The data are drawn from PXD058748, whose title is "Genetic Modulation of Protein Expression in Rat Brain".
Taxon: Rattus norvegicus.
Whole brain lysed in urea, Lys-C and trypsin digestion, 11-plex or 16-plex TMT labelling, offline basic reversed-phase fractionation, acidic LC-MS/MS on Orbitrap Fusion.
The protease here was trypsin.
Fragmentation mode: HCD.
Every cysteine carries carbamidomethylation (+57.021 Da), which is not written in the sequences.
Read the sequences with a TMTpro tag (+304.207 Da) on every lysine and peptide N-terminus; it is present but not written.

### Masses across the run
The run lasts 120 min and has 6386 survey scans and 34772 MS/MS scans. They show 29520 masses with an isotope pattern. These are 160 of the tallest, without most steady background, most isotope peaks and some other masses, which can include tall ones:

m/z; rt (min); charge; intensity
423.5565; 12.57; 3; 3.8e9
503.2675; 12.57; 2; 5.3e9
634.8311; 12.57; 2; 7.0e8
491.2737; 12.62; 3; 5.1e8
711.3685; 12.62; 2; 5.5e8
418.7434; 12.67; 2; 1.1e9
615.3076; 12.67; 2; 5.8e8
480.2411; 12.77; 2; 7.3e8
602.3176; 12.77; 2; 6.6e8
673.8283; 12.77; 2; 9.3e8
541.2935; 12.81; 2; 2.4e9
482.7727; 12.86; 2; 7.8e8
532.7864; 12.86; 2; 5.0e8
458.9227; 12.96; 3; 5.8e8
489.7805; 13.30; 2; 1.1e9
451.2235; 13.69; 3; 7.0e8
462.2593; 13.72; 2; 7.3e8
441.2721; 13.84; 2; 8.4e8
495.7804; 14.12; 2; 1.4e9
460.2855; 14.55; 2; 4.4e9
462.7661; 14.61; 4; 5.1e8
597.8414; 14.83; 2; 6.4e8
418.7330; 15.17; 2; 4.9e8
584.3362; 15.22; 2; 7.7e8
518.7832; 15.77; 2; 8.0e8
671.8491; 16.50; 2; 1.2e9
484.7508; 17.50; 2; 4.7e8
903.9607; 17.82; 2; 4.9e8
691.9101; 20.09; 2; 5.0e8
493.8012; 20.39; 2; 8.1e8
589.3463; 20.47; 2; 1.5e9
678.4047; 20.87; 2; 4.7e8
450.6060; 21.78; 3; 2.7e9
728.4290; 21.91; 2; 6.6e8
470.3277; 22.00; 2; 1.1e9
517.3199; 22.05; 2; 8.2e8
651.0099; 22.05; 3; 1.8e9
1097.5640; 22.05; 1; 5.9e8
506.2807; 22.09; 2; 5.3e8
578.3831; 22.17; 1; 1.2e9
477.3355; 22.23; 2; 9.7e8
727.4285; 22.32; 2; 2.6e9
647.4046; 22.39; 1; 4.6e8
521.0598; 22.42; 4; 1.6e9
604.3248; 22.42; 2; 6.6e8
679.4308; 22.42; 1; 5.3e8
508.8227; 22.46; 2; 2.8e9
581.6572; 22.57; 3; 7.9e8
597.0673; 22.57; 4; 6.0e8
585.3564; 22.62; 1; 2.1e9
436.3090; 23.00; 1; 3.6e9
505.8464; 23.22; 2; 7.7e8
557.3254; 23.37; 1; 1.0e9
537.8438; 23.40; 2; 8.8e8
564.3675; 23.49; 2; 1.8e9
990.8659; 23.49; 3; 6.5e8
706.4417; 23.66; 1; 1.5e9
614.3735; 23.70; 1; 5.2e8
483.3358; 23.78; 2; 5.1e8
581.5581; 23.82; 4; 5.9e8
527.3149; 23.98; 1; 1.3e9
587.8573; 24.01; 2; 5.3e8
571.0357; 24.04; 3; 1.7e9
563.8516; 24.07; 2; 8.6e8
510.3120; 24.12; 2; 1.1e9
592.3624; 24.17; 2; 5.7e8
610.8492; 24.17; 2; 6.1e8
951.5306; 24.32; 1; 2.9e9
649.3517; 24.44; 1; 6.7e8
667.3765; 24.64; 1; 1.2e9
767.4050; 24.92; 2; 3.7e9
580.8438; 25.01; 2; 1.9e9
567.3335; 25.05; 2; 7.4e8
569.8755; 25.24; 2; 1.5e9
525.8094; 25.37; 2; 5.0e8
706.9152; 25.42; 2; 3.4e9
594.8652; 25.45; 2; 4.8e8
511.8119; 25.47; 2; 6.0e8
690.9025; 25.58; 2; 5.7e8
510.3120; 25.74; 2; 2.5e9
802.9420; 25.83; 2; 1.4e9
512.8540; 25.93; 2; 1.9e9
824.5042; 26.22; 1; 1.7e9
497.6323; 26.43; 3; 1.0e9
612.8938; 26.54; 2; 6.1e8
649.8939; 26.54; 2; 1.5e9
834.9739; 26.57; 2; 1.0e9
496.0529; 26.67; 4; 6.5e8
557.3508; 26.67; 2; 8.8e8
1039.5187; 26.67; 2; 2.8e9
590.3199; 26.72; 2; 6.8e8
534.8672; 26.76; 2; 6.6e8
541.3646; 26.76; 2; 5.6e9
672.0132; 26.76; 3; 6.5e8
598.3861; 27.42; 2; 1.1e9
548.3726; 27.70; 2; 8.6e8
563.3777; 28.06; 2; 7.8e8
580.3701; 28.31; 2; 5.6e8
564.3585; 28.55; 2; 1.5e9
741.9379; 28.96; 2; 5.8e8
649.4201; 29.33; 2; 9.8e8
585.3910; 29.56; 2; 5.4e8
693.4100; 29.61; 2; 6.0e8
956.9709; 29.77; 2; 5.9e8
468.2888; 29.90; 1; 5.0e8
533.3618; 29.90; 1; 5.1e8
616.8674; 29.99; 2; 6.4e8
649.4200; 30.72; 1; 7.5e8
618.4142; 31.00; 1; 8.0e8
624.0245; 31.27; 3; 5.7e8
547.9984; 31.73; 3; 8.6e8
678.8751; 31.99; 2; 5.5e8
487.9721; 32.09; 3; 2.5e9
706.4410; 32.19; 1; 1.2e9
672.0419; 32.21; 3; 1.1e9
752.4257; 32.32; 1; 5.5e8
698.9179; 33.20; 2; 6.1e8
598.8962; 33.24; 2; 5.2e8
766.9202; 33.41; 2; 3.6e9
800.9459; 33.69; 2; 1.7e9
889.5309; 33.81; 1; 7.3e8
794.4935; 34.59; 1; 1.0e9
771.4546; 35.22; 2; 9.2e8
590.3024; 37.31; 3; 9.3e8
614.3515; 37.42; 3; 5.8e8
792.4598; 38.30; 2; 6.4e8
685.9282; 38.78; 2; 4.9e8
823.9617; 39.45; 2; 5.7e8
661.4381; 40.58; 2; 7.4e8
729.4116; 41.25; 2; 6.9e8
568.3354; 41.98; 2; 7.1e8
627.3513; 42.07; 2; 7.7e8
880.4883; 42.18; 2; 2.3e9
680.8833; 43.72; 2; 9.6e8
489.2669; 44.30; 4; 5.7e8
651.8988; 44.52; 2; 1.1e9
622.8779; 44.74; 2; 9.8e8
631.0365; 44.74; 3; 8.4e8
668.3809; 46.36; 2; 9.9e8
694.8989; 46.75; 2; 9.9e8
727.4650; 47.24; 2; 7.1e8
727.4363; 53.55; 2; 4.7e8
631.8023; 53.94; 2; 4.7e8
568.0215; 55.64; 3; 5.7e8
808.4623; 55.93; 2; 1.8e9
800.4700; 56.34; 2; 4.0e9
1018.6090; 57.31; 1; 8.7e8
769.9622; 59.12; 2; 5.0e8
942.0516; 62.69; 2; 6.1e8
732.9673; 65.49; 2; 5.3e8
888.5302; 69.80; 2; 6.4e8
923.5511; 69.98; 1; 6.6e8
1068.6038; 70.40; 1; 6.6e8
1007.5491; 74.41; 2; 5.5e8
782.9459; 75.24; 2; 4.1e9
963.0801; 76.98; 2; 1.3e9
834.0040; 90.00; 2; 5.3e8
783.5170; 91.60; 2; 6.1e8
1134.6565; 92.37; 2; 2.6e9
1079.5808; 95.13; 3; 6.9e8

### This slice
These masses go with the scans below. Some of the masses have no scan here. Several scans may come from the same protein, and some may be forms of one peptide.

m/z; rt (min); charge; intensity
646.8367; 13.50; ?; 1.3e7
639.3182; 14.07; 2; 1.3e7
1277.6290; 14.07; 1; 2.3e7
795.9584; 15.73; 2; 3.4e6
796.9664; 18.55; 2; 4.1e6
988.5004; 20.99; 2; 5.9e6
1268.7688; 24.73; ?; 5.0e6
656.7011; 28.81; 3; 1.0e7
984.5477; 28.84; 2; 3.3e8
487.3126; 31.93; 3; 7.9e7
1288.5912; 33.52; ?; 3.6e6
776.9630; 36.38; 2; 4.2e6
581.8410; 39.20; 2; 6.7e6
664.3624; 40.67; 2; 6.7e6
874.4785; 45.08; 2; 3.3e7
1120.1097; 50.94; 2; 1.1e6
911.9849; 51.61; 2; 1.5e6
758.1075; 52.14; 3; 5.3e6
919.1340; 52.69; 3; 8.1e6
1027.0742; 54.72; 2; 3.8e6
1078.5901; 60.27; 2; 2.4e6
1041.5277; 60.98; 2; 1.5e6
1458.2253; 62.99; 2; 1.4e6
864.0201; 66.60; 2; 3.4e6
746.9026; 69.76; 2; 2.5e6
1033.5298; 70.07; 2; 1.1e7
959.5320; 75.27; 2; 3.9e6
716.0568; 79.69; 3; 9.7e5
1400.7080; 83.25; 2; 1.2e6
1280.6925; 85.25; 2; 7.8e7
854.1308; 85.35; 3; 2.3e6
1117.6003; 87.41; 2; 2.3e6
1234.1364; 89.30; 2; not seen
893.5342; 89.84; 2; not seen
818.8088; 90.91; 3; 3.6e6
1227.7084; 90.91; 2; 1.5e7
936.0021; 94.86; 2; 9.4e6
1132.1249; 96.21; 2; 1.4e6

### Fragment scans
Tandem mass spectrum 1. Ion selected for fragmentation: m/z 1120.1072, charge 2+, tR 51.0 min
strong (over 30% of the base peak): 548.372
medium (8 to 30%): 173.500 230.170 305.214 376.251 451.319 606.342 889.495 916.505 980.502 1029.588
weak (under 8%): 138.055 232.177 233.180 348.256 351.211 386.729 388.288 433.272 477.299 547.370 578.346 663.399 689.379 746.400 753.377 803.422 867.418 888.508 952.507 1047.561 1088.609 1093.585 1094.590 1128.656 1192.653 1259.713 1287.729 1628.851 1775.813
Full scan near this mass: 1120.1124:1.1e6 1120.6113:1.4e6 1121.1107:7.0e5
Match: ATEM[+15.9949]GGILVGTPEDPK (prob. 0.99)
From: Bifunctional epoxide hydrolase 2 (Ephx2, P80299)
Fragment annotation:
- tag ion, 305.214
- a1, 348.256
- b1, 376.251
- y1, 451.319
- b2, 477.299
- y2, 548.372
- a3, 578.346
- b3, 606.342
- y3, 663.399
- b4-CH4SO, 689.379
- b5-CH4SO, 746.400
- b4, 753.377
- b6-CH4SO, 803.422
- b6, 867.418
- y5, 889.495
- b7-CH4SO, 916.505
- a7, 952.507
- b7, 980.502
- b8-CH4SO, 1029.588
- y7, 1047.561
- b8, 1093.585
- b8 iso1, 1094.590
- b9-CH4SO, 1128.656
- b9, 1192.653
- y9, 1259.713

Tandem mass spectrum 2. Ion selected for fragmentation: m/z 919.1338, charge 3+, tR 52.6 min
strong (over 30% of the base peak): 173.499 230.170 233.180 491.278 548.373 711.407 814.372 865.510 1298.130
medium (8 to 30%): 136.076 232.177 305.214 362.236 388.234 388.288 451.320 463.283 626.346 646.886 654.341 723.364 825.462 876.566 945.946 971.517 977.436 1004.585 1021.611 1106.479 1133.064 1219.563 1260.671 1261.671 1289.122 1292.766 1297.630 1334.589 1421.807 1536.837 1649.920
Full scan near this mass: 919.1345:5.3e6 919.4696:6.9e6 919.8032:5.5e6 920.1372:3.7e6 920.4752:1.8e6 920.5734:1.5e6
Match: GEYCYELDETAVRPGYPK (prob. 0.99)
From: Aa1018 (Vtn, Q7TQ11)
Fragment annotation:
- imm(Y), 136.076
- tag ion, 305.214
- b1, 362.236
- y1, 451.320
- a2, 463.283
- b2, 491.278
- y2, 548.373
- a3, 626.346
- y9 2+, 646.886
- b3, 654.341
- y10 2+, 711.407
- b4, 814.372
- y12 2+, 825.462
- y5, 865.510
- b13 2+, 945.946
- y14 2+, 971.517
- b5, 977.436
- y6-NH3, 1004.585
- y6, 1021.611
- b6, 1106.479
- y16 2+, 1133.064
- b7, 1219.563
- y9, 1292.766
- b8, 1334.589
- y10, 1421.807
- y11, 1536.837
- y12, 1649.920

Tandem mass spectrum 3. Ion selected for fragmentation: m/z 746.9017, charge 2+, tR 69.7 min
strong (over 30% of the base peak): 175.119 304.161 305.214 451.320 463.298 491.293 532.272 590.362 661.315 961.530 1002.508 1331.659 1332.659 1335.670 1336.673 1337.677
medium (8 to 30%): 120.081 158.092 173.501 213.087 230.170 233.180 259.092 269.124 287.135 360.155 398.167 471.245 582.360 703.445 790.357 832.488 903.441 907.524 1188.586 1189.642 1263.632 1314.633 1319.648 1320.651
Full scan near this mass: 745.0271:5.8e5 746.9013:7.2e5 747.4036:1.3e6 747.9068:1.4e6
Match: WVLEEVEER (prob. 0.99)
From: Microtubule-associated serine/threonine-protein kinase 1 (Mast1, Q810W7)
Fragment annotation:
- y1-NH3, 158.092
- y1, 175.119
- int EE, 259.092
- y2-NH3, 287.135
- y2, 304.161
- tag ion, 305.214
- a1, 463.298
- int VLEE, 471.245
- b1, 491.293
- y4, 532.272
- b2, 590.362
- y5, 661.315
- b3, 703.445
- y6, 790.357
- b4, 832.488
- y7, 903.441
- b5, 961.530
- y8, 1002.508
- b7, 1189.642

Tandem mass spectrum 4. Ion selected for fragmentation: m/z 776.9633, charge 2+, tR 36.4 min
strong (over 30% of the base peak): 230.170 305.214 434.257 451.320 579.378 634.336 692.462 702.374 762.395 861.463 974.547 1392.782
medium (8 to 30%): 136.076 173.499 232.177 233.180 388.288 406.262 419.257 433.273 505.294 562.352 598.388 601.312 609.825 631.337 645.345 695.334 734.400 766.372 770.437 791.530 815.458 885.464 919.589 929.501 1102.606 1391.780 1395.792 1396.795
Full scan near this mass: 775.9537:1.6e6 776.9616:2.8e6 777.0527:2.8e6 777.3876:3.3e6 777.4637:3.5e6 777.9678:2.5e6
Match: EAEQVLQK (prob. 0.99)
From: Non-structural maintenance of chromosomes element 1 homolog (Nsmce1, Q499U6)
Fragment annotation:
- tag ion, 305.214
- a1, 406.262
- b1, 434.257
- y1, 451.320
- b2, 505.294
- y2-NH3, 562.352
- y2, 579.378
- b3, 634.336
- y3, 692.462
- a4, 734.400
- b4, 762.395
- y4, 791.530
- b5, 861.463
- y5, 919.589
- b6, 974.547
- b7, 1102.606

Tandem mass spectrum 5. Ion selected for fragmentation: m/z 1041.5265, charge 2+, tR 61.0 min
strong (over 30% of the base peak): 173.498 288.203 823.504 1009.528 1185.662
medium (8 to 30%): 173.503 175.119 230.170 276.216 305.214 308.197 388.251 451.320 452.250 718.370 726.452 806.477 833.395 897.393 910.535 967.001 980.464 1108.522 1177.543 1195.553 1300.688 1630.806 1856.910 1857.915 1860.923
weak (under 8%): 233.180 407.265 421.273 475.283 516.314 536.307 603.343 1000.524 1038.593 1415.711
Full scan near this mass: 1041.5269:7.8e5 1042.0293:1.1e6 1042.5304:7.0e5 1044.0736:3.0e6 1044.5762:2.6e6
Match: M[+15.9949]SQDDFQSPPIVELR (prob. 0.99)
From: Engulfment and cell motility 2 (Elmo2, A0A8I6G6K9)
Fragment annotation:
- y1, 175.119
- y2, 288.203
- tag ion, 305.214
- int PPI, 308.197
- int PPIV, 407.265
- b1, 452.250
- b2-CH4SO, 475.283
- y4, 516.314
- int PPIVE, 536.307
- b3-CH4SO, 603.343
- b4-CH4SO, 718.370
- y6, 726.452
- y7-NH3, 806.477
- y7, 823.504
- b5-CH4SO, 833.395
- b5, 897.393
- y8, 910.535
- b6-CH4SO, 980.464
- precursor-CH4SO 2+, 1009.528
- y9, 1038.593
- b7-CH4SO, 1108.522
- y10, 1185.662
- b8-CH4SO, 1195.553
- y11, 1300.688
- y12, 1415.711
- y14, 1630.806

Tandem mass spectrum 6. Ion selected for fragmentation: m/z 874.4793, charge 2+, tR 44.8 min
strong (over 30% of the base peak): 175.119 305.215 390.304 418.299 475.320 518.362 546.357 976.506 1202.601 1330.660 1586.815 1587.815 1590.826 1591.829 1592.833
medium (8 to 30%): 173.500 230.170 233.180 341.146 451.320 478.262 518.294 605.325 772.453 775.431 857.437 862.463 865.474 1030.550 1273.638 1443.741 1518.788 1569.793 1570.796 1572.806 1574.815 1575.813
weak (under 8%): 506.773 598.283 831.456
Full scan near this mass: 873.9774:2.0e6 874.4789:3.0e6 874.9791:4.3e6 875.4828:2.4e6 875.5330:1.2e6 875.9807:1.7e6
Match: LGAPENSGISTLER (prob. 0.99)
From: FERM, ARHGEF and pleckstrin domain-containing protein 1 (Farp1, F1LYQ8)
Fragment annotation:
- y1, 175.119
- tag ion, 305.215
- int PEN, 341.146
- a1, 390.304
- b1, 418.299
- b2, 475.320
- y4, 518.294
- a3, 518.362
- b3, 546.357
- int PENSGI, 598.283
- y5, 605.325
- b5, 772.453
- y7, 775.431
- y8, 862.463
- precursor-H2O 2+, 865.474
- y9, 976.506
- b8, 1030.550
- y11, 1202.601
- y12, 1273.638
- y13, 1330.660

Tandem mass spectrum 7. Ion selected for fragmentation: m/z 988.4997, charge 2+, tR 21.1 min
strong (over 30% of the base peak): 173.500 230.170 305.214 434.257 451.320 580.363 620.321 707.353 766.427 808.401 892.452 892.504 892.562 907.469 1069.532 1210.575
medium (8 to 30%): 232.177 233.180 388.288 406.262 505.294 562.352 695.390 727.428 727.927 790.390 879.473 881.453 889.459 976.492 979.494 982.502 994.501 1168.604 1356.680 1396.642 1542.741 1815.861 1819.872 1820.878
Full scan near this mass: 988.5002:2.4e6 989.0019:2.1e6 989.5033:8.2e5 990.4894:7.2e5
Match: EADSTVSTDADEK (prob. 0.99)
From: Splicing regulatory glutamine/lysine-rich protein 1 (Srek1, Q9JKL7)
Fragment annotation:
- tag ion, 305.214
- a1, 406.262
- b1, 434.257
- y1, 451.320
- b2, 505.294
- y2-H2O, 562.352
- y2, 580.363
- b3, 620.321
- y3, 695.390
- b4, 707.353
- y4, 766.427
- b5-H2O, 790.390
- b5, 808.401
- a6, 879.473
- y5, 881.453
- b6-H2O, 889.459
- b6, 907.469
- b7-H2O, 976.492
- precursor-H2O 2+, 979.494
- y6, 982.502
- b7, 994.501
- y7, 1069.532
- y8, 1168.604
- b9, 1210.575
- y10, 1356.680
- b11, 1396.642
- y12, 1542.741

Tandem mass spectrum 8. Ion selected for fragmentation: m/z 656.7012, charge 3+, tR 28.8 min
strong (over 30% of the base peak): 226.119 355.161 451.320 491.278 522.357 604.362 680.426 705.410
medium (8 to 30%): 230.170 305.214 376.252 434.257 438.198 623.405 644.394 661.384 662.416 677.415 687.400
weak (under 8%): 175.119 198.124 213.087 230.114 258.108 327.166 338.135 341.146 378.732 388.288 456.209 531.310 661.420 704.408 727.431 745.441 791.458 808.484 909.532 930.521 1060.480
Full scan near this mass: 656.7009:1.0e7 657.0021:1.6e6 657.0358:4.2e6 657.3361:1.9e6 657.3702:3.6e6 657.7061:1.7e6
Match: ADLTPQETQGTAK (prob. 0.99)
From: Breast carcinoma-amplified sequence 1 homolog (Bcas1, Q3ZB98)
Fragment annotation:
- int PQ-CO, 198.124
- int PQ, 226.119
- int TQ, 230.114
- int QE, 258.108
- tag ion, 305.214
- int TPQ, 327.166
- int PQE, 355.161
- b1, 376.252
- y1, 451.320
- int TPQE, 456.209
- b2, 491.278
- y2, 522.357
- b3, 604.362
- y3, 623.405
- y4-H2O, 662.416
- a4, 677.415
- y4, 680.426
- b4-H2O, 687.400
- b4, 705.410
- y5-NH3, 791.458
- y5, 808.484
- y6, 909.532
- b6, 930.521

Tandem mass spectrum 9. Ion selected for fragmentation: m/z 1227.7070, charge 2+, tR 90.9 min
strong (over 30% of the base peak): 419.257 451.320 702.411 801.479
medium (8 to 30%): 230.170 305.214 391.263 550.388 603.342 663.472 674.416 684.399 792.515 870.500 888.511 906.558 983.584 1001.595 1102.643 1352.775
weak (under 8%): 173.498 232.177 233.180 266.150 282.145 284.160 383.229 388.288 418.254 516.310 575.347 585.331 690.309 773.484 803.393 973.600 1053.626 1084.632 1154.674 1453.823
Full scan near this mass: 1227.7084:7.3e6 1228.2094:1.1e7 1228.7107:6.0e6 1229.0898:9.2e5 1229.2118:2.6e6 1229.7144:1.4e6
Match: NPSVVSLTPTTFNELVK (prob. 0.99)
From: DnaJ homolog subfamily C member 10 (Dnajc10, Q498R3)
Fragment annotation:
- int PSV-H2O, 266.150
- int PSV, 284.160
- tag ion, 305.214
- int PSVV, 383.229
- a1, 391.263
- b1, 419.257
- y1, 451.320
- b2, 516.310
- y2, 550.388
- a3, 575.347
- b3-H2O, 585.331
- b3, 603.342
- y3, 663.472
- a4, 674.416
- b4-H2O, 684.399
- int PTTFNE, 690.309
- b4, 702.411
- a5, 773.484
- y4, 792.515
- b5, 801.479
- b6-H2O, 870.500
- b6, 888.511
- y5, 906.558
- a7, 973.600
- b7-H2O, 983.584
- b7, 1001.595
- y6, 1053.626
- b8-H2O, 1084.632
- b8, 1102.643
- y7, 1154.674
- y9, 1352.775
- y10, 1453.823

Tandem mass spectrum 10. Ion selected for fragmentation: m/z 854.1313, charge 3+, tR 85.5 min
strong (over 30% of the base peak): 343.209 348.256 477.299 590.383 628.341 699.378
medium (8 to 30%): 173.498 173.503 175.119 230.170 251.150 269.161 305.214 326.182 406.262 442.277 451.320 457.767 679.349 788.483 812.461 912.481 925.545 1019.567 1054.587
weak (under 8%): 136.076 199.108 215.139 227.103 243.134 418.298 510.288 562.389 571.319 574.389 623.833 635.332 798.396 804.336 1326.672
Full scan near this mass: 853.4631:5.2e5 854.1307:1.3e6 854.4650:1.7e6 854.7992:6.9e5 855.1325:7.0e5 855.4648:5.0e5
Match: TALPTSGSSTGELELLAGEVPAR (prob. 0.99)
From: Epsin-1 (Epn1, O88339)
Fragment annotation:
- y1, 175.119
- int PT, 199.108
- int EL-CO, 215.139
- int EL, 243.134
- tag ion, 305.214
- y3-NH3, 326.182
- y3, 343.209
- b1, 406.262
- y4, 442.277
- b2, 477.299
- a3, 562.389
- y5, 571.319
- b3, 590.383
- y6, 628.341
- y7, 699.378
- b5, 788.483
- y8, 812.461
- y9, 925.545
- b8, 1019.567
- y10, 1054.587

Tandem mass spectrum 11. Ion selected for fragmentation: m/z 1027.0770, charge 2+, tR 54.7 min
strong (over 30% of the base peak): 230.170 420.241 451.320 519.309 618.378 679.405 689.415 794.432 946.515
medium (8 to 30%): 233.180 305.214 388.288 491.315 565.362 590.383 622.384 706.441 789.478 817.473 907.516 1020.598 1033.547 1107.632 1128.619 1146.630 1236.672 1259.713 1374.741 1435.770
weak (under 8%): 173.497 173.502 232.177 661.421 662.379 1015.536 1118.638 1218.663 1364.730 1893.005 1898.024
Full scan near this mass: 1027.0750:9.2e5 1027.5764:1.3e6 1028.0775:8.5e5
Match: DVVAQESLLDGGNK (prob. 0.99)
From: Agrin (Agrn, F1LPF2)
Fragment annotation:
- tag ion, 305.214
- b1, 420.241
- y1, 451.320
- a2, 491.315
- b2, 519.309
- y2, 565.362
- a3, 590.383
- b3, 618.378
- y3, 622.384
- a4, 661.421
- y4-NH3, 662.379
- y4, 679.405
- b4, 689.415
- a5, 789.478
- y5, 794.432
- b5, 817.473
- y6, 907.516
- b6, 946.515
- b7-H2O, 1015.536
- y7, 1020.598
- b7, 1033.547
- y8, 1107.632
- a8, 1118.638
- b8-H2O, 1128.619
- b8, 1146.630
- y9-H2O, 1218.663
- y9, 1236.672
- b9, 1259.713
- y10, 1364.730
- b10, 1374.741
- y11, 1435.770

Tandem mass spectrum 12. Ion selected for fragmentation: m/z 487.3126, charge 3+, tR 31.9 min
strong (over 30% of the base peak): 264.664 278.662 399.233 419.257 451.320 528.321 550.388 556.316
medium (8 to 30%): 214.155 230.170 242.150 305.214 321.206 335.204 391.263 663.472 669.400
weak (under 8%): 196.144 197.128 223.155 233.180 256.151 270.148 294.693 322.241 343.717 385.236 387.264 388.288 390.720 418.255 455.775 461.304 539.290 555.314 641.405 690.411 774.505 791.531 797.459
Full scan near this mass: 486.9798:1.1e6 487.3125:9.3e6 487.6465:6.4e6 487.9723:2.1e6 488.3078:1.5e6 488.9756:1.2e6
Match: NHIQLVK (prob. 0.99)
From: Diablo IAP-binding mitochondrial protein (Diablol1, D4A7Z5)
Fragment annotation:
- int IQ-CO, 214.155
- int IQ, 242.150
- b2-NH3 2+, 270.148
- b2 2+, 278.662
- tag ion, 305.214
- b3 2+, 335.204
- b4-NH3 2+, 390.720
- a1, 391.263
- b4 2+, 399.233
- b1, 419.257
- y1, 451.320
- b5 2+, 455.775
- a2, 528.321
- b2-NH3, 539.290
- y2, 550.388
- b2, 556.316
- a3, 641.405
- y3, 663.472
- b3, 669.400
- y4-NH3, 774.505
- y4, 791.531
- b4, 797.459

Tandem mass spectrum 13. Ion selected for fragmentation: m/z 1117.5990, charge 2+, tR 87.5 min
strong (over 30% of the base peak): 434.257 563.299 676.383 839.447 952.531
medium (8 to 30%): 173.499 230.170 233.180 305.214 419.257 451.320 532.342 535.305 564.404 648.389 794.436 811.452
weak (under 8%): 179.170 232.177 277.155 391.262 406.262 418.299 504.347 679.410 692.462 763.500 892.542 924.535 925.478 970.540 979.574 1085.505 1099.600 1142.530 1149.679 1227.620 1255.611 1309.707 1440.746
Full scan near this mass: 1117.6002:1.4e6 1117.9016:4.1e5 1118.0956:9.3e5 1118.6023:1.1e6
Match: NLFDMCGISEAQLK (prob. 0.99)
From: Actin nucleation-promoting factor WASL (Wasl, O08816)
Fragment annotation:
- tag ion, 305.214
- a1, 391.262
- b1, 419.257
- y1, 451.320
- a2, 504.347
- b2, 532.342
- y2, 564.404
- b3, 679.410
- y3, 692.462
- y4, 763.500
- b4, 794.436
- y5, 892.542
- b5, 925.478
- y6, 979.574
- b6, 1085.505
- b7, 1142.530
- y8, 1149.679
- a8, 1227.620
- b8, 1255.611
- y9, 1309.707
- y10, 1440.746

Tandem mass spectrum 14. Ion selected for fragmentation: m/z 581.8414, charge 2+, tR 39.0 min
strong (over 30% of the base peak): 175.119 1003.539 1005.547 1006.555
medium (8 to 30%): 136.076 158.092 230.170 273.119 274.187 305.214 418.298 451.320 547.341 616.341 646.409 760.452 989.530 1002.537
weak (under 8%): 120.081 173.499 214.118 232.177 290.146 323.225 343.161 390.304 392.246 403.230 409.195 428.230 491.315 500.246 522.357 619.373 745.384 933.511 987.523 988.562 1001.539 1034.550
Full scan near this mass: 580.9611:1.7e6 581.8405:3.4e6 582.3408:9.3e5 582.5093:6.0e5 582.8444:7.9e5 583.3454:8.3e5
Match: LEVNIDR (prob. 0.99)
From: Guanine nucleotide-binding protein G(I)/G(S)/G(O) subunit gamma-8 (Gng8, P63077)
Fragment annotation:
- y1-NH3, 158.092
- y1, 175.119
- int VN, 214.118
- y2-NH3, 273.119
- y2, 290.146
- tag ion, 305.214
- int EVN, 343.161
- a1, 390.304
- y3, 403.230
- b1, 418.298
- y4-NH3, 500.246
- b2, 547.341
- y5, 616.341
- b3, 646.409
- y6, 745.384
- b4, 760.452
- b6, 988.562

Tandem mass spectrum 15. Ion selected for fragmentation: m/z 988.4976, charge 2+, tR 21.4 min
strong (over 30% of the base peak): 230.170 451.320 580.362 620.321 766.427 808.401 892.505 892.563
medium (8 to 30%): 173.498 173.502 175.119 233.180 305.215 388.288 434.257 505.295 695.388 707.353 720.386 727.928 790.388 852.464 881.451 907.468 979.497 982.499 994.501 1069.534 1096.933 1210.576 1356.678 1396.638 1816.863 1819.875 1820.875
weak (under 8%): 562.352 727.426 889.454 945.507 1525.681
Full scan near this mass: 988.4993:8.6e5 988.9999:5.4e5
Same precursor as scan 7 and at about the same time. The peaks in common include that scan's y1, y2, y3, y4, y5, y6, y7 and y10.
Match: EADSTVSTDADEK (prob. 0.99)
From: Splicing regulatory glutamine/lysine-rich protein 1 (Srek1, Q9JKL7)
Fragment annotation:
- tag ion, 305.215
- b1, 434.257
- y1, 451.320
- b2, 505.295
- y2-H2O, 562.352
- y2, 580.362
- b3, 620.321
- y3, 695.388
- b4, 707.353
- y4, 766.427
- b5-H2O, 790.388
- b5, 808.401
- y5, 881.451
- b6-H2O, 889.454
- b6, 907.468
- precursor-H2O 2+, 979.497
- y6, 982.499
- b7, 994.501
- y7, 1069.534
- b9, 1210.576
- y10, 1356.678
- b11, 1396.638
- b12, 1525.681

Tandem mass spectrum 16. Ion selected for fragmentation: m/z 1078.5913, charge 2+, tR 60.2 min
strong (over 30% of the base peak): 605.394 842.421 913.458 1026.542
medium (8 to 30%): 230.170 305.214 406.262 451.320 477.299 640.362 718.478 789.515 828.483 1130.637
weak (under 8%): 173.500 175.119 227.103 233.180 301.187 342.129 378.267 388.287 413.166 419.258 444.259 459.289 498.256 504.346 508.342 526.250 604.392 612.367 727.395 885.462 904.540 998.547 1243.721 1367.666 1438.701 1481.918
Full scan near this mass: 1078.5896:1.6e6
Match: TAYSDAIPEDALPGK (prob. 0.99)
From: FAT atypical cadherin 1 (Fat1, A0A8I6AQL3)
Fragment annotation:
- int PE, 227.103
- tag ion, 305.214
- int PED, 342.129
- a1, 378.267
- b1, 406.262
- int PEDA, 413.166
- y1, 451.320
- b2-H2O, 459.289
- b2, 477.299
- y2, 508.342
- int PEDAL, 526.250
- y3, 605.394
- a3, 612.367
- b3, 640.362
- y4, 718.478
- b4, 727.395
- y5, 789.515
- b5, 842.421
- a6, 885.462
- y6, 904.540
- b6, 913.458
- a7, 998.547
- b7, 1026.542
- y8, 1130.637
- y9, 1243.721
- b10, 1367.666
- b11, 1438.701

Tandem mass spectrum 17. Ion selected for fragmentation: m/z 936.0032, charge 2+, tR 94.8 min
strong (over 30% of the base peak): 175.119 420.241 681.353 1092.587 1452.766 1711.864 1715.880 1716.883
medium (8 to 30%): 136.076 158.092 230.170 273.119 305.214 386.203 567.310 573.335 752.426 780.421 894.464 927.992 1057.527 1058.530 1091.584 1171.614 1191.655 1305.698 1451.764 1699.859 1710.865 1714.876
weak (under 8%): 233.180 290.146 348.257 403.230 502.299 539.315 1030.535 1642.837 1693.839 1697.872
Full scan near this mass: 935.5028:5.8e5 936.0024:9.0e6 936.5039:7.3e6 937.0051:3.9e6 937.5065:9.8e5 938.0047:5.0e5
Match: DFNVGGYIQAVLDR (prob. 0.99)
From: Glycogen phosphorylase, muscle form (Pygm, P09812)
Fragment annotation:
- imm(Y), 136.076
- y1-NH3, 158.092
- y1, 175.119
- y2-NH3, 273.119
- y2, 290.146
- tag ion, 305.214
- y3-NH3, 386.203
- y3, 403.230
- b1, 420.241
- y4, 502.299
- a2, 539.315
- b2, 567.310
- y5, 573.335
- b3, 681.353
- a4, 752.426
- b4, 780.421
- b6, 894.464
- b7, 1057.527
- y10, 1091.584
- y13, 1451.764

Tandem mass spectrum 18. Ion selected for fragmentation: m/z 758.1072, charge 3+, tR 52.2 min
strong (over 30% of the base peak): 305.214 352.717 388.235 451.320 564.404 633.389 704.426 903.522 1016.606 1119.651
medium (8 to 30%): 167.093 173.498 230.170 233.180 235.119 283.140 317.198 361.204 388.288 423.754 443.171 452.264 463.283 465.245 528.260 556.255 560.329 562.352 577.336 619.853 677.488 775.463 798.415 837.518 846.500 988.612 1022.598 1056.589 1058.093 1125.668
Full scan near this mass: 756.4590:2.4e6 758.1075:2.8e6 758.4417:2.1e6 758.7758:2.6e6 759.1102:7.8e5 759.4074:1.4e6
Match: GTVAAAAGLHPGQCIIK (prob. 0.99)
From: Phosphatidylinositol-3,4,5-trisphosphate-dependent Rac exchange factor 2 (Prex2, A0ABK0L6V7)
Fragment annotation:
- int HP, 235.119
- int PGQ, 283.140
- tag ion, 305.214
- int PGQC, 443.171
- y1, 451.320
- b2, 463.283
- int PGQCI, 556.255
- y7 2+, 560.329
- b3, 562.352
- y2, 564.404
- b10 2+, 577.336
- b4, 633.389
- y3, 677.488
- b5, 704.426
- b6, 775.463
- b14 2+, 798.415
- y4, 837.518
- b7, 846.500
- b8, 903.522
- a9, 988.612
- b9, 1016.606
- y6, 1022.598
- y7, 1119.651

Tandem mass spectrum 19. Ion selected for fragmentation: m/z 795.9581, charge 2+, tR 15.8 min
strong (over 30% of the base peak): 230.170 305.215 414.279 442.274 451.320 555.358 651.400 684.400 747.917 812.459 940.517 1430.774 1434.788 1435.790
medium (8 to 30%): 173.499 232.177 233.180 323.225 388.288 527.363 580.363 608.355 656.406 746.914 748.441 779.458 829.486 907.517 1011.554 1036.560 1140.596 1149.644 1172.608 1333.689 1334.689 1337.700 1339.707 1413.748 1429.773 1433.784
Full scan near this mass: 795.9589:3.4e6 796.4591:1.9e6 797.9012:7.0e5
Match: HLEQQAEK (prob. 0.99)
From: GRB10 interacting GYF protein 2 (Gigyf2, A0A096MKC0)
Fragment annotation:
- tag ion, 305.215
- a1, 414.279
- b1, 442.274
- y1, 451.320
- a2, 527.363
- b2, 555.358
- y2, 580.363
- y3, 651.400
- a3, 656.406
- b3, 684.400
- y4, 779.458
- b4, 812.459
- y5, 907.517
- b5, 940.517
- b6, 1011.554
- y6, 1036.560
- b7, 1140.596
- y7, 1149.644

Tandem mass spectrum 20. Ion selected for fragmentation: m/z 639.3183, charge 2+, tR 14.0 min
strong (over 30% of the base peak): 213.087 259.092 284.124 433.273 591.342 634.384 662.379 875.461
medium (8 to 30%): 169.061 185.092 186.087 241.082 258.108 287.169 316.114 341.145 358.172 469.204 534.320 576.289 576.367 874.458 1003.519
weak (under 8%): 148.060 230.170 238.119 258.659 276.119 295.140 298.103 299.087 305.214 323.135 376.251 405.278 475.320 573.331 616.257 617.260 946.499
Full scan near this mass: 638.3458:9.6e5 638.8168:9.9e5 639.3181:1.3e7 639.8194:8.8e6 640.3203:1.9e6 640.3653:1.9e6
Match: QTGAPDAGQE (prob. 0.99)
From: T-complex protein 1 subunit gamma (Cct3, Q6P502)
Fragment annotation:
- y1, 148.060
- int PD-CO, 185.092
- int GQ, 186.087
- int PD, 213.087
- y2-H2O, 258.108
- y2-NH3, 259.092
- y2, 276.119
- int APD, 284.124
- tag ion, 305.214
- y3-NH3, 316.114
- int GAPD, 341.145
- a1, 405.278
- b1, 433.273
- int PDAGQ, 469.204
- b2, 534.320
- b3-H2O, 573.331
- b3, 591.342
- y6, 616.257
- a4, 634.384
- b4, 662.379
- b6, 874.458

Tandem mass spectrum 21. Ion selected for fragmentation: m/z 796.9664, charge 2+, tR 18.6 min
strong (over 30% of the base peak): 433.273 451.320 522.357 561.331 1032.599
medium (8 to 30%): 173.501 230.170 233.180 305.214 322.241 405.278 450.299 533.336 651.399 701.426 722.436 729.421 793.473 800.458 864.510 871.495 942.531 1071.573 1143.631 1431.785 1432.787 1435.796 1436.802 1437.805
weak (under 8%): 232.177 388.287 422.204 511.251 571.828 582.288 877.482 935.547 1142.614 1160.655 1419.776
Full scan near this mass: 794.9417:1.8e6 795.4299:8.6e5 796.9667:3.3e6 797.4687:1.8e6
Match: QQPAAAAEAK (prob. 0.99)
From: MICAL-like protein 1 (Micall1, D3ZQL6)
Fragment annotation:
- tag ion, 305.214
- a1, 405.278
- b1, 433.273
- y1, 451.320
- int PAAAAE, 511.251
- y2, 522.357
- a2, 533.336
- b2, 561.331
- y9-H2O 2+, 571.828
- y3, 651.399
- a4, 701.426
- y4, 722.436
- b4, 729.421
- y5, 793.473
- b5, 800.458
- y6, 864.510
- b6, 871.495
- y7, 935.547
- b7, 942.531
- y8, 1032.599
- b8, 1071.573
- b9, 1142.614
- y9-NH3, 1143.631
- y9, 1160.655

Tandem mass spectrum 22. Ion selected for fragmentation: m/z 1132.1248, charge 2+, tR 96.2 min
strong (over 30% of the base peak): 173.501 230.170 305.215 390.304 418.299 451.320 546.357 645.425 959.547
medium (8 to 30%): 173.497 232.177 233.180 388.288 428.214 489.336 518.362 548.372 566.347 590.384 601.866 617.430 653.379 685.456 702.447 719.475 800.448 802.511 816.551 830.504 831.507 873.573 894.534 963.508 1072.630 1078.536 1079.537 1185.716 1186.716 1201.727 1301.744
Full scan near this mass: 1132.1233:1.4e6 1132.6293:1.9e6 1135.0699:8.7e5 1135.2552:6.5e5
Match: LQVGQELIDYFSDK (prob. 0.99)
From: Cytoplasmic linker associated protein 1 (Clasp1, F1LNQ9)
Fragment annotation:
- tag ion, 305.215
- a1, 390.304
- b1, 418.299
- int GQEL, 428.214
- y1, 451.320
- a2, 518.362
- b2, 546.357
- y2, 566.347
- a3, 617.430
- b3, 645.425
- y3, 653.379
- b4, 702.447
- y4, 800.448
- a5, 802.511
- b5, 830.504
- b5 iso1, 831.507
- b6, 959.547
- y5, 963.508
- b7, 1072.630
- y6, 1078.536
- y6 iso1, 1079.537
- b8, 1185.716
- b8 iso1, 1186.716

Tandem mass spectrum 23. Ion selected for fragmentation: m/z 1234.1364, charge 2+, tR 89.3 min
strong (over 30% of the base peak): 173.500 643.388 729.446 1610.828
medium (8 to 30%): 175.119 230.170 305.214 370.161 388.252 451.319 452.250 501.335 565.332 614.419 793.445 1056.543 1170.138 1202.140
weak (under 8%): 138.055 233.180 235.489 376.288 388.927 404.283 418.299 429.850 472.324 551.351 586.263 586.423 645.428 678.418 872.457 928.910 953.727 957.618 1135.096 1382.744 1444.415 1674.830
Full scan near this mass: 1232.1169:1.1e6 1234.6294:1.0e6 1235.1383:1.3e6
Match: M[+15.9949]LLDPM[+15.9949]GGIVMTNDGNAILR (prob. 0.55); M[+15.9949]LLDPMGGIVM[+15.9949]TNDGNAILR (prob. 0.30)
From: T-complex protein 1 subunit gamma (Cct3, Q6P502)
Fragment annotation, assuming the first:
- y1, 175.119
- tag ion, 305.214
- b1, 452.250
- y4, 472.324
- b2-CH4SO, 501.335
- b2, 565.332
- b3-CH4SO, 614.419
- y6, 643.388
- b3, 678.418
- b4-CH4SO, 729.446
- b4, 793.445
- y8, 872.457
- precursor-CH4SO 2+, 1202.140
- y16-CH4SO, 1610.828
- y16, 1674.830

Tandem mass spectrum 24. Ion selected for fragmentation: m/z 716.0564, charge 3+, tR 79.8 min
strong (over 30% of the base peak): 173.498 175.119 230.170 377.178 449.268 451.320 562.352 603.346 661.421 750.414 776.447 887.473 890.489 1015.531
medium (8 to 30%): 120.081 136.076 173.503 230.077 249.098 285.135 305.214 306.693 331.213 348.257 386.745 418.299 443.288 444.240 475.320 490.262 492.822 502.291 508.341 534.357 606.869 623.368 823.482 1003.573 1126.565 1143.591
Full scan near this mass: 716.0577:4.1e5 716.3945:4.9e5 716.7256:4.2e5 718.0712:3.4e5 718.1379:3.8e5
Match: GSLVDNIQQHFLLSDR (prob. 0.99)
From: Fibroblast growth factor (Acidic) intracellular binding protein, isoform CRA_d (Fibp, A6HZ60)
Fragment annotation:
- imm(F), 120.081
- y1, 175.119
- int DN, 230.077
- int HF, 285.135
- tag ion, 305.214
- y3, 377.178
- y7 2+, 444.240
- b2, 449.268
- y4, 490.262
- a3, 534.357
- b3, 562.352
- y5, 603.346
- b4, 661.421
- y6, 750.414
- b5, 776.447
- y7, 887.473
- b6, 890.489
- b7, 1003.573
- y8, 1015.531
- y9-NH3, 1126.565
- y9, 1143.591

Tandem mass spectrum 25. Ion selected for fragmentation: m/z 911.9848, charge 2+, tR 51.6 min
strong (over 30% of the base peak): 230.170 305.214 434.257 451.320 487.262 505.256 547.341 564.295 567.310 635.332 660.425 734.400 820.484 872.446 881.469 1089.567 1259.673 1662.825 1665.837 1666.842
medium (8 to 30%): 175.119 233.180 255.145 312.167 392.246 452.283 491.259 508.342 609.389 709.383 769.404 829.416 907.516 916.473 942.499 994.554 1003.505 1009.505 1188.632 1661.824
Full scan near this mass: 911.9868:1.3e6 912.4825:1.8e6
Match: SGDAVFLVNEGTGPR (prob. 0.99)
From: 4-hydroxyphenylpyruvate dioxygenase-like protein (Hpdl, Q5XIH9)
Fragment annotation:
- y1, 175.119
- y2-NH3, 255.145
- tag ion, 305.214
- y3-NH3, 312.167
- b1, 392.246
- y5, 487.262
- b3, 564.295
- b4, 635.332
- b5, 734.400
- y8, 829.416
- b6, 881.469
- y9, 942.499
- b7, 994.554
- y10, 1089.567
- y11, 1188.632
- y12, 1259.673

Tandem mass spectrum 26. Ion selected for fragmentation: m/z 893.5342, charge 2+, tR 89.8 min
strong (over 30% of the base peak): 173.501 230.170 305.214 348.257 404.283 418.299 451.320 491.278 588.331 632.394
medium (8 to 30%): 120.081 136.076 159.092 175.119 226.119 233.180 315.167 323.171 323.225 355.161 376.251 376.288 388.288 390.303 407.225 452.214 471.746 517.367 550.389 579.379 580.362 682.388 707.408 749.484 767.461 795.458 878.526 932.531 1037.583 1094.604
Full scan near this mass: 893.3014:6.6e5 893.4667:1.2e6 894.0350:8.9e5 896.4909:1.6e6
Match: LVDYLEGIQK (prob. 0.99)
From: Cytochrome c oxidase assembly factor 7 (Coa7, A6JYU7)
Fragment annotation:
- imm(Y), 136.076
- tag ion, 305.214
- a1, 390.303
- b1, 418.299
- y1, 451.320
- b2, 517.367
- y2, 579.379
- b3, 632.394
- y4, 749.484
- a4, 767.461
- b4, 795.458
- y5, 878.526
- b6, 1037.583
- b7, 1094.604

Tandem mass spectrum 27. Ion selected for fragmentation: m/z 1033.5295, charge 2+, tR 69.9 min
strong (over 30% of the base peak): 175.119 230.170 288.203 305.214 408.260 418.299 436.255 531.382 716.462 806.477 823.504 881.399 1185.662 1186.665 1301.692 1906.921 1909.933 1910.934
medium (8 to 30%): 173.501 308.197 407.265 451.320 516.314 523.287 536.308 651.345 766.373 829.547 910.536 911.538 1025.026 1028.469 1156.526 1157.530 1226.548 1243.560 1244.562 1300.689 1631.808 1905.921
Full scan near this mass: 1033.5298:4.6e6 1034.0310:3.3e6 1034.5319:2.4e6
Against scan 5, this peptide measures about 15.99 Da lighter. Shared peaks include that scan's y1, y2, y4, y7, y8, y10 and y11. Shifted by that mass: scan 5's b1 to 436.255, b5 to 881.399.
Match: MSQDDFQSPPIVELR (prob. 0.99)
From: Engulfment and cell motility 2 (Elmo2, A0A8I6G6K9)
Fragment annotation:
- y1, 175.119
- y2, 288.203
- tag ion, 305.214
- int PPI, 308.197
- int PPIV, 407.265
- a1, 408.260
- b1, 436.255
- y4, 516.314
- b2, 523.287
- int PPIVE, 536.308
- b3, 651.345
- b4, 766.373
- y7-NH3, 806.477
- y7, 823.504
- b5, 881.399
- y8, 910.536
- precursor-NH3 2+, 1025.026
- b6, 1028.469
- b7, 1156.526
- b7 iso1, 1157.530
- y10, 1185.662
- b8, 1243.560
- b8 iso1, 1244.562
- y11, 1300.689
- b12-H2O, 1631.808

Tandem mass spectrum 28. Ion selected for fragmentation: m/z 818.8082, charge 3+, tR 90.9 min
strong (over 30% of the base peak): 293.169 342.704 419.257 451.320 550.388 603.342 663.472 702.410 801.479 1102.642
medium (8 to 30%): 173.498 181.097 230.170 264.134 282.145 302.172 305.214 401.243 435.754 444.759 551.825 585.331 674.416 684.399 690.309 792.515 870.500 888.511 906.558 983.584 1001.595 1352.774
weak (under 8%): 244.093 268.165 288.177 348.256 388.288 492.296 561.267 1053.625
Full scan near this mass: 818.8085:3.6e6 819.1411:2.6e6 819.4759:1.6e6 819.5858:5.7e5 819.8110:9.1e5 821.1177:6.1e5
Same neutral mass as scan 9, at another charge and at about the same time. Recurring here: that scan's b8, y1, y2, y3, y4, y5, y6 and y9.
Match: NPSVVSLTPTTFNELVK (prob. 0.99)
From: DnaJ homolog subfamily C member 10 (Dnajc10, Q498R3)
Fragment annotation:
- int NE, 244.093
- int SLT, 302.172
- tag ion, 305.214
- int VSLT, 401.243
- b1, 419.257
- y1, 451.320
- y2, 550.388
- int PTTFN, 561.267
- b3-H2O, 585.331
- b3, 603.342
- y3, 663.472
- a4, 674.416
- b4-H2O, 684.399
- int PTTFNE, 690.309
- b4, 702.410
- y4, 792.515
- b5, 801.479
- b6-H2O, 870.500
- b6, 888.511
- y5, 906.558
- b7-H2O, 983.584
- b7, 1001.595
- y6, 1053.625
- b8, 1102.642
- y9, 1352.774

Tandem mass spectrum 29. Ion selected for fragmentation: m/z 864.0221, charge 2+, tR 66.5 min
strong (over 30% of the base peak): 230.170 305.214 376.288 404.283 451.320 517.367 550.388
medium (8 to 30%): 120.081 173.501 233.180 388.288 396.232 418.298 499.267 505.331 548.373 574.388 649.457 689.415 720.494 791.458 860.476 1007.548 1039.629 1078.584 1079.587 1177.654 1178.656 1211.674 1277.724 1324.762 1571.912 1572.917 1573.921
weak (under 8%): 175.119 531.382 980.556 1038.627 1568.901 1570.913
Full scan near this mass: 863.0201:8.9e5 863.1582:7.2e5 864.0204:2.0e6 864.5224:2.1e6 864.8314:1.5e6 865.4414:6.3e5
Match: VIGDGNFAVVK (prob. 0.99)
From: Serine/threonine-protein kinase DCLK2 (Dclk2, Q5MPA9)
Fragment annotation:
- imm(F), 120.081
- tag ion, 305.214
- a1, 376.288
- b1, 404.283
- y1, 451.320
- b2, 517.367
- y2, 550.388
- b3, 574.388
- y3, 649.457
- b4, 689.415
- y4, 720.494
- b6, 860.476
- b7, 1007.548
- y7, 1038.627
- b8, 1078.584
- b9, 1177.654

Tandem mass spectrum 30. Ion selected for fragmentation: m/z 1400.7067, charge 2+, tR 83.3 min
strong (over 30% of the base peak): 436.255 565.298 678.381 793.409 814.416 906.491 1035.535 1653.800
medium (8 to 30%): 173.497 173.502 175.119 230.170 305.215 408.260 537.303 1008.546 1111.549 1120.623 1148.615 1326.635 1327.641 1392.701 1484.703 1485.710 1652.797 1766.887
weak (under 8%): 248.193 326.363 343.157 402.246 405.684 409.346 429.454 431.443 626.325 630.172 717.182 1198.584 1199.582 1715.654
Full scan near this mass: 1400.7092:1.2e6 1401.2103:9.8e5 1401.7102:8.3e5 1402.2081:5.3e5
Match: MELDLELPAGTGASPAEGGGPGSGGLR (prob. 0.99)
From: P2R1A-PPP2R2A-interacting phosphatase regulator 1 (Pabir1, Q6AYT4)
Fragment annotation:
- y1, 175.119
- tag ion, 305.215
- y4, 402.246
- a1, 408.260
- b1, 436.255
- a2, 537.303
- b2, 565.298
- y7-NH3, 626.325
- b3, 678.381
- b4, 793.409
- y10, 814.416
- b5, 906.491
- b6, 1035.535
- y13, 1111.549
- a7, 1120.623
- b7, 1148.615
- y14, 1198.584
- y14 iso1, 1199.582
- y16, 1326.635
- y16 iso1, 1327.641
- y18, 1484.703
- y18 iso1, 1485.710
- y20, 1652.797
- y20 iso1, 1653.800

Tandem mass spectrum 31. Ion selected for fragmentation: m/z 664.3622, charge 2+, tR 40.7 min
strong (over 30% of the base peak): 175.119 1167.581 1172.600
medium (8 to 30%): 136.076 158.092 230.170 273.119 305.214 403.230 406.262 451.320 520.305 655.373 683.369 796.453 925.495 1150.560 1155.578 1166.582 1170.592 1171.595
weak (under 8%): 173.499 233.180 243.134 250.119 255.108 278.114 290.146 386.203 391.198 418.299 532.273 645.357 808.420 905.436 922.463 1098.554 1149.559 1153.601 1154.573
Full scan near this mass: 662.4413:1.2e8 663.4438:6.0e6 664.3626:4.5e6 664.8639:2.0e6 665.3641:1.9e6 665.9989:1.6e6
Match: TNYLELDR (prob. 0.99)
From: Syntaxin binding protein 3 (Stxbp3, Q99PV2)
Fragment annotation:
- imm(Y), 136.076
- y1-NH3, 158.092
- y1, 175.119
- int LE, 243.134
- int NY-CO, 250.119
- y2-NH3, 273.119
- int NY, 278.114
- y2, 290.146
- tag ion, 305.214
- y3-NH3, 386.203
- int NYL, 391.198
- y3, 403.230
- b1, 406.262
- b2, 520.305
- y4, 532.273
- y5, 645.357
- a3, 655.373
- b3, 683.369
- b4, 796.453
- y6, 808.420
- y7-NH3, 905.436
- y7, 922.463
- b5, 925.495
- b7, 1153.601

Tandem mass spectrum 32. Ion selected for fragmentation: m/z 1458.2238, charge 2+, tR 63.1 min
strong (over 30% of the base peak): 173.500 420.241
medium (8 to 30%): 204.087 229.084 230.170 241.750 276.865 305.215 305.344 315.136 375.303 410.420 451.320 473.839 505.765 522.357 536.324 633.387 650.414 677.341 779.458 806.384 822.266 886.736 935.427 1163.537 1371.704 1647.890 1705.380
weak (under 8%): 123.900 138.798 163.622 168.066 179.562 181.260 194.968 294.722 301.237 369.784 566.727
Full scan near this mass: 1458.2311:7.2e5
Match: DQEEELDEQAGSIQM[+15.9949]LEQAK (prob. 0.90)
From: Unconventional myosin-XVIIIa (Myo18a, D3ZFD0)
Fragment annotation:
- tag ion, 305.215
- b1, 420.241
- y1, 451.320
- y2, 522.357
- y3-NH3, 633.387
- y3, 650.414
- b3, 677.341
- y4, 779.458
- b4, 806.384
- b5, 935.427
- b7, 1163.537

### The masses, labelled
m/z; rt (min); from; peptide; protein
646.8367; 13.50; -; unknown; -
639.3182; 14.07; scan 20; QTGAPDAGQE; Cct3
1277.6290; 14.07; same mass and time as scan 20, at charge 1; QTGAPDAGQE; Cct3
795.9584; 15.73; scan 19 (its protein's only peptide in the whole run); HLEQQAEK; Gigyf2 (rests on one peptide)
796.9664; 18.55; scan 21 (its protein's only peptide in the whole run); QQPAAAAEAK; Micall1 (rests on one peptide)
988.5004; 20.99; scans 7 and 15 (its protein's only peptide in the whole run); EADSTVSTDADEK; Srek1 (rests on one peptide)
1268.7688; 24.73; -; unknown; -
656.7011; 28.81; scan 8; ADLTPQETQGTAK; Bcas1
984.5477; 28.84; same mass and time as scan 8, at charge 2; ADLTPQETQGTAK; Bcas1
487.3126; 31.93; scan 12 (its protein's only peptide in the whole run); NHIQLVK; Diablol1 (rests on one peptide)
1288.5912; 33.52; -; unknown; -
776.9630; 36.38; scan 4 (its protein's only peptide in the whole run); EAEQVLQK; Nsmce1 (rests on one peptide)
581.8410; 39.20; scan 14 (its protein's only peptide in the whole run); LEVNIDR; Gng8 (rests on one peptide)
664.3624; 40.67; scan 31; TNYLELDR; Stxbp3
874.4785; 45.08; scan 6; LGAPENSGISTLER; Farp1
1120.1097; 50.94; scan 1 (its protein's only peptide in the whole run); ATEM[+15.9949]GGILVGTPEDPK; Ephx2 (rests on one peptide)
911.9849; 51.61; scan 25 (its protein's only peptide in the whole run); SGDAVFLVNEGTGPR; Hpdl (rests on one peptide)
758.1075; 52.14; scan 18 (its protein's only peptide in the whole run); GTVAAAAGLHPGQCIIK; Prex2 (rests on one peptide)
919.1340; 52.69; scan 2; GEYCYELDETAVRPGYPK; Vtn
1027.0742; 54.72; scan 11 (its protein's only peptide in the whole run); DVVAQESLLDGGNK; Agrn (rests on one peptide)
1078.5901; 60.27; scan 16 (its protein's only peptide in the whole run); TAYSDAIPEDALPGK; Fat1 (rests on one peptide)
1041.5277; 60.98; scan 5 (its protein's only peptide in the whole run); M[+15.9949]SQDDFQSPPIVELR; Elmo2 (rests on one peptide)
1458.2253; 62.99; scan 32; DQEEELDEQAGSIQM[+15.9949]LEQAK; Myo18a
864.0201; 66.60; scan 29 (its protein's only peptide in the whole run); VIGDGNFAVVK; Dclk2 (rests on one peptide)
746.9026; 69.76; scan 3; WVLEEVEER; Mast1
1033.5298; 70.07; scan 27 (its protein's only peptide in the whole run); MSQDDFQSPPIVELR; Elmo2 (rests on one peptide)
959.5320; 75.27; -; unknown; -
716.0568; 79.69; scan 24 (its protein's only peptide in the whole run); GSLVDNIQQHFLLSDR; Fibp (rests on one peptide)
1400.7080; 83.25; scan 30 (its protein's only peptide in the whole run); MELDLELPAGTGASPAEGGGPGSGGLR; Pabir1 (rests on one peptide)
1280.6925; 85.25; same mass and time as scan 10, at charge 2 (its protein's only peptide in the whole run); TALPTSGSSTGELELLAGEVPAR; Epn1 (rests on one peptide)
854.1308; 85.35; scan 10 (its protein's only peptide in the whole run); TALPTSGSSTGELELLAGEVPAR; Epn1 (rests on one peptide)
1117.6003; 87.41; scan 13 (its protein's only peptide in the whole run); NLFDMCGISEAQLK; Wasl (rests on one peptide)
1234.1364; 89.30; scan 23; M[+15.9949]LLDPM[+15.9949]GGIVMTNDGNAILR (site uncertain); Cct3
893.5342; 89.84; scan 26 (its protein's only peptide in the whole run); LVDYLEGIQK; Coa7 (rests on one peptide)
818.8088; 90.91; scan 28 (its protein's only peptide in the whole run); NPSVVSLTPTTFNELVK; Dnajc10 (rests on one peptide)
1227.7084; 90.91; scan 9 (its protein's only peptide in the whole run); NPSVVSLTPTTFNELVK; Dnajc10 (rests on one peptide)
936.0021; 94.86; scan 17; DFNVGGYIQAVLDR; Pygm
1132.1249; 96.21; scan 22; LQVGQELIDYFSDK; Clasp1

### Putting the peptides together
- Scans 20 and 23: 2 peptides of T-complex protein 1 subunit gamma (Cct3, Q6P502). These scans cover residues 49-68 and 536-545 of its 545 residues.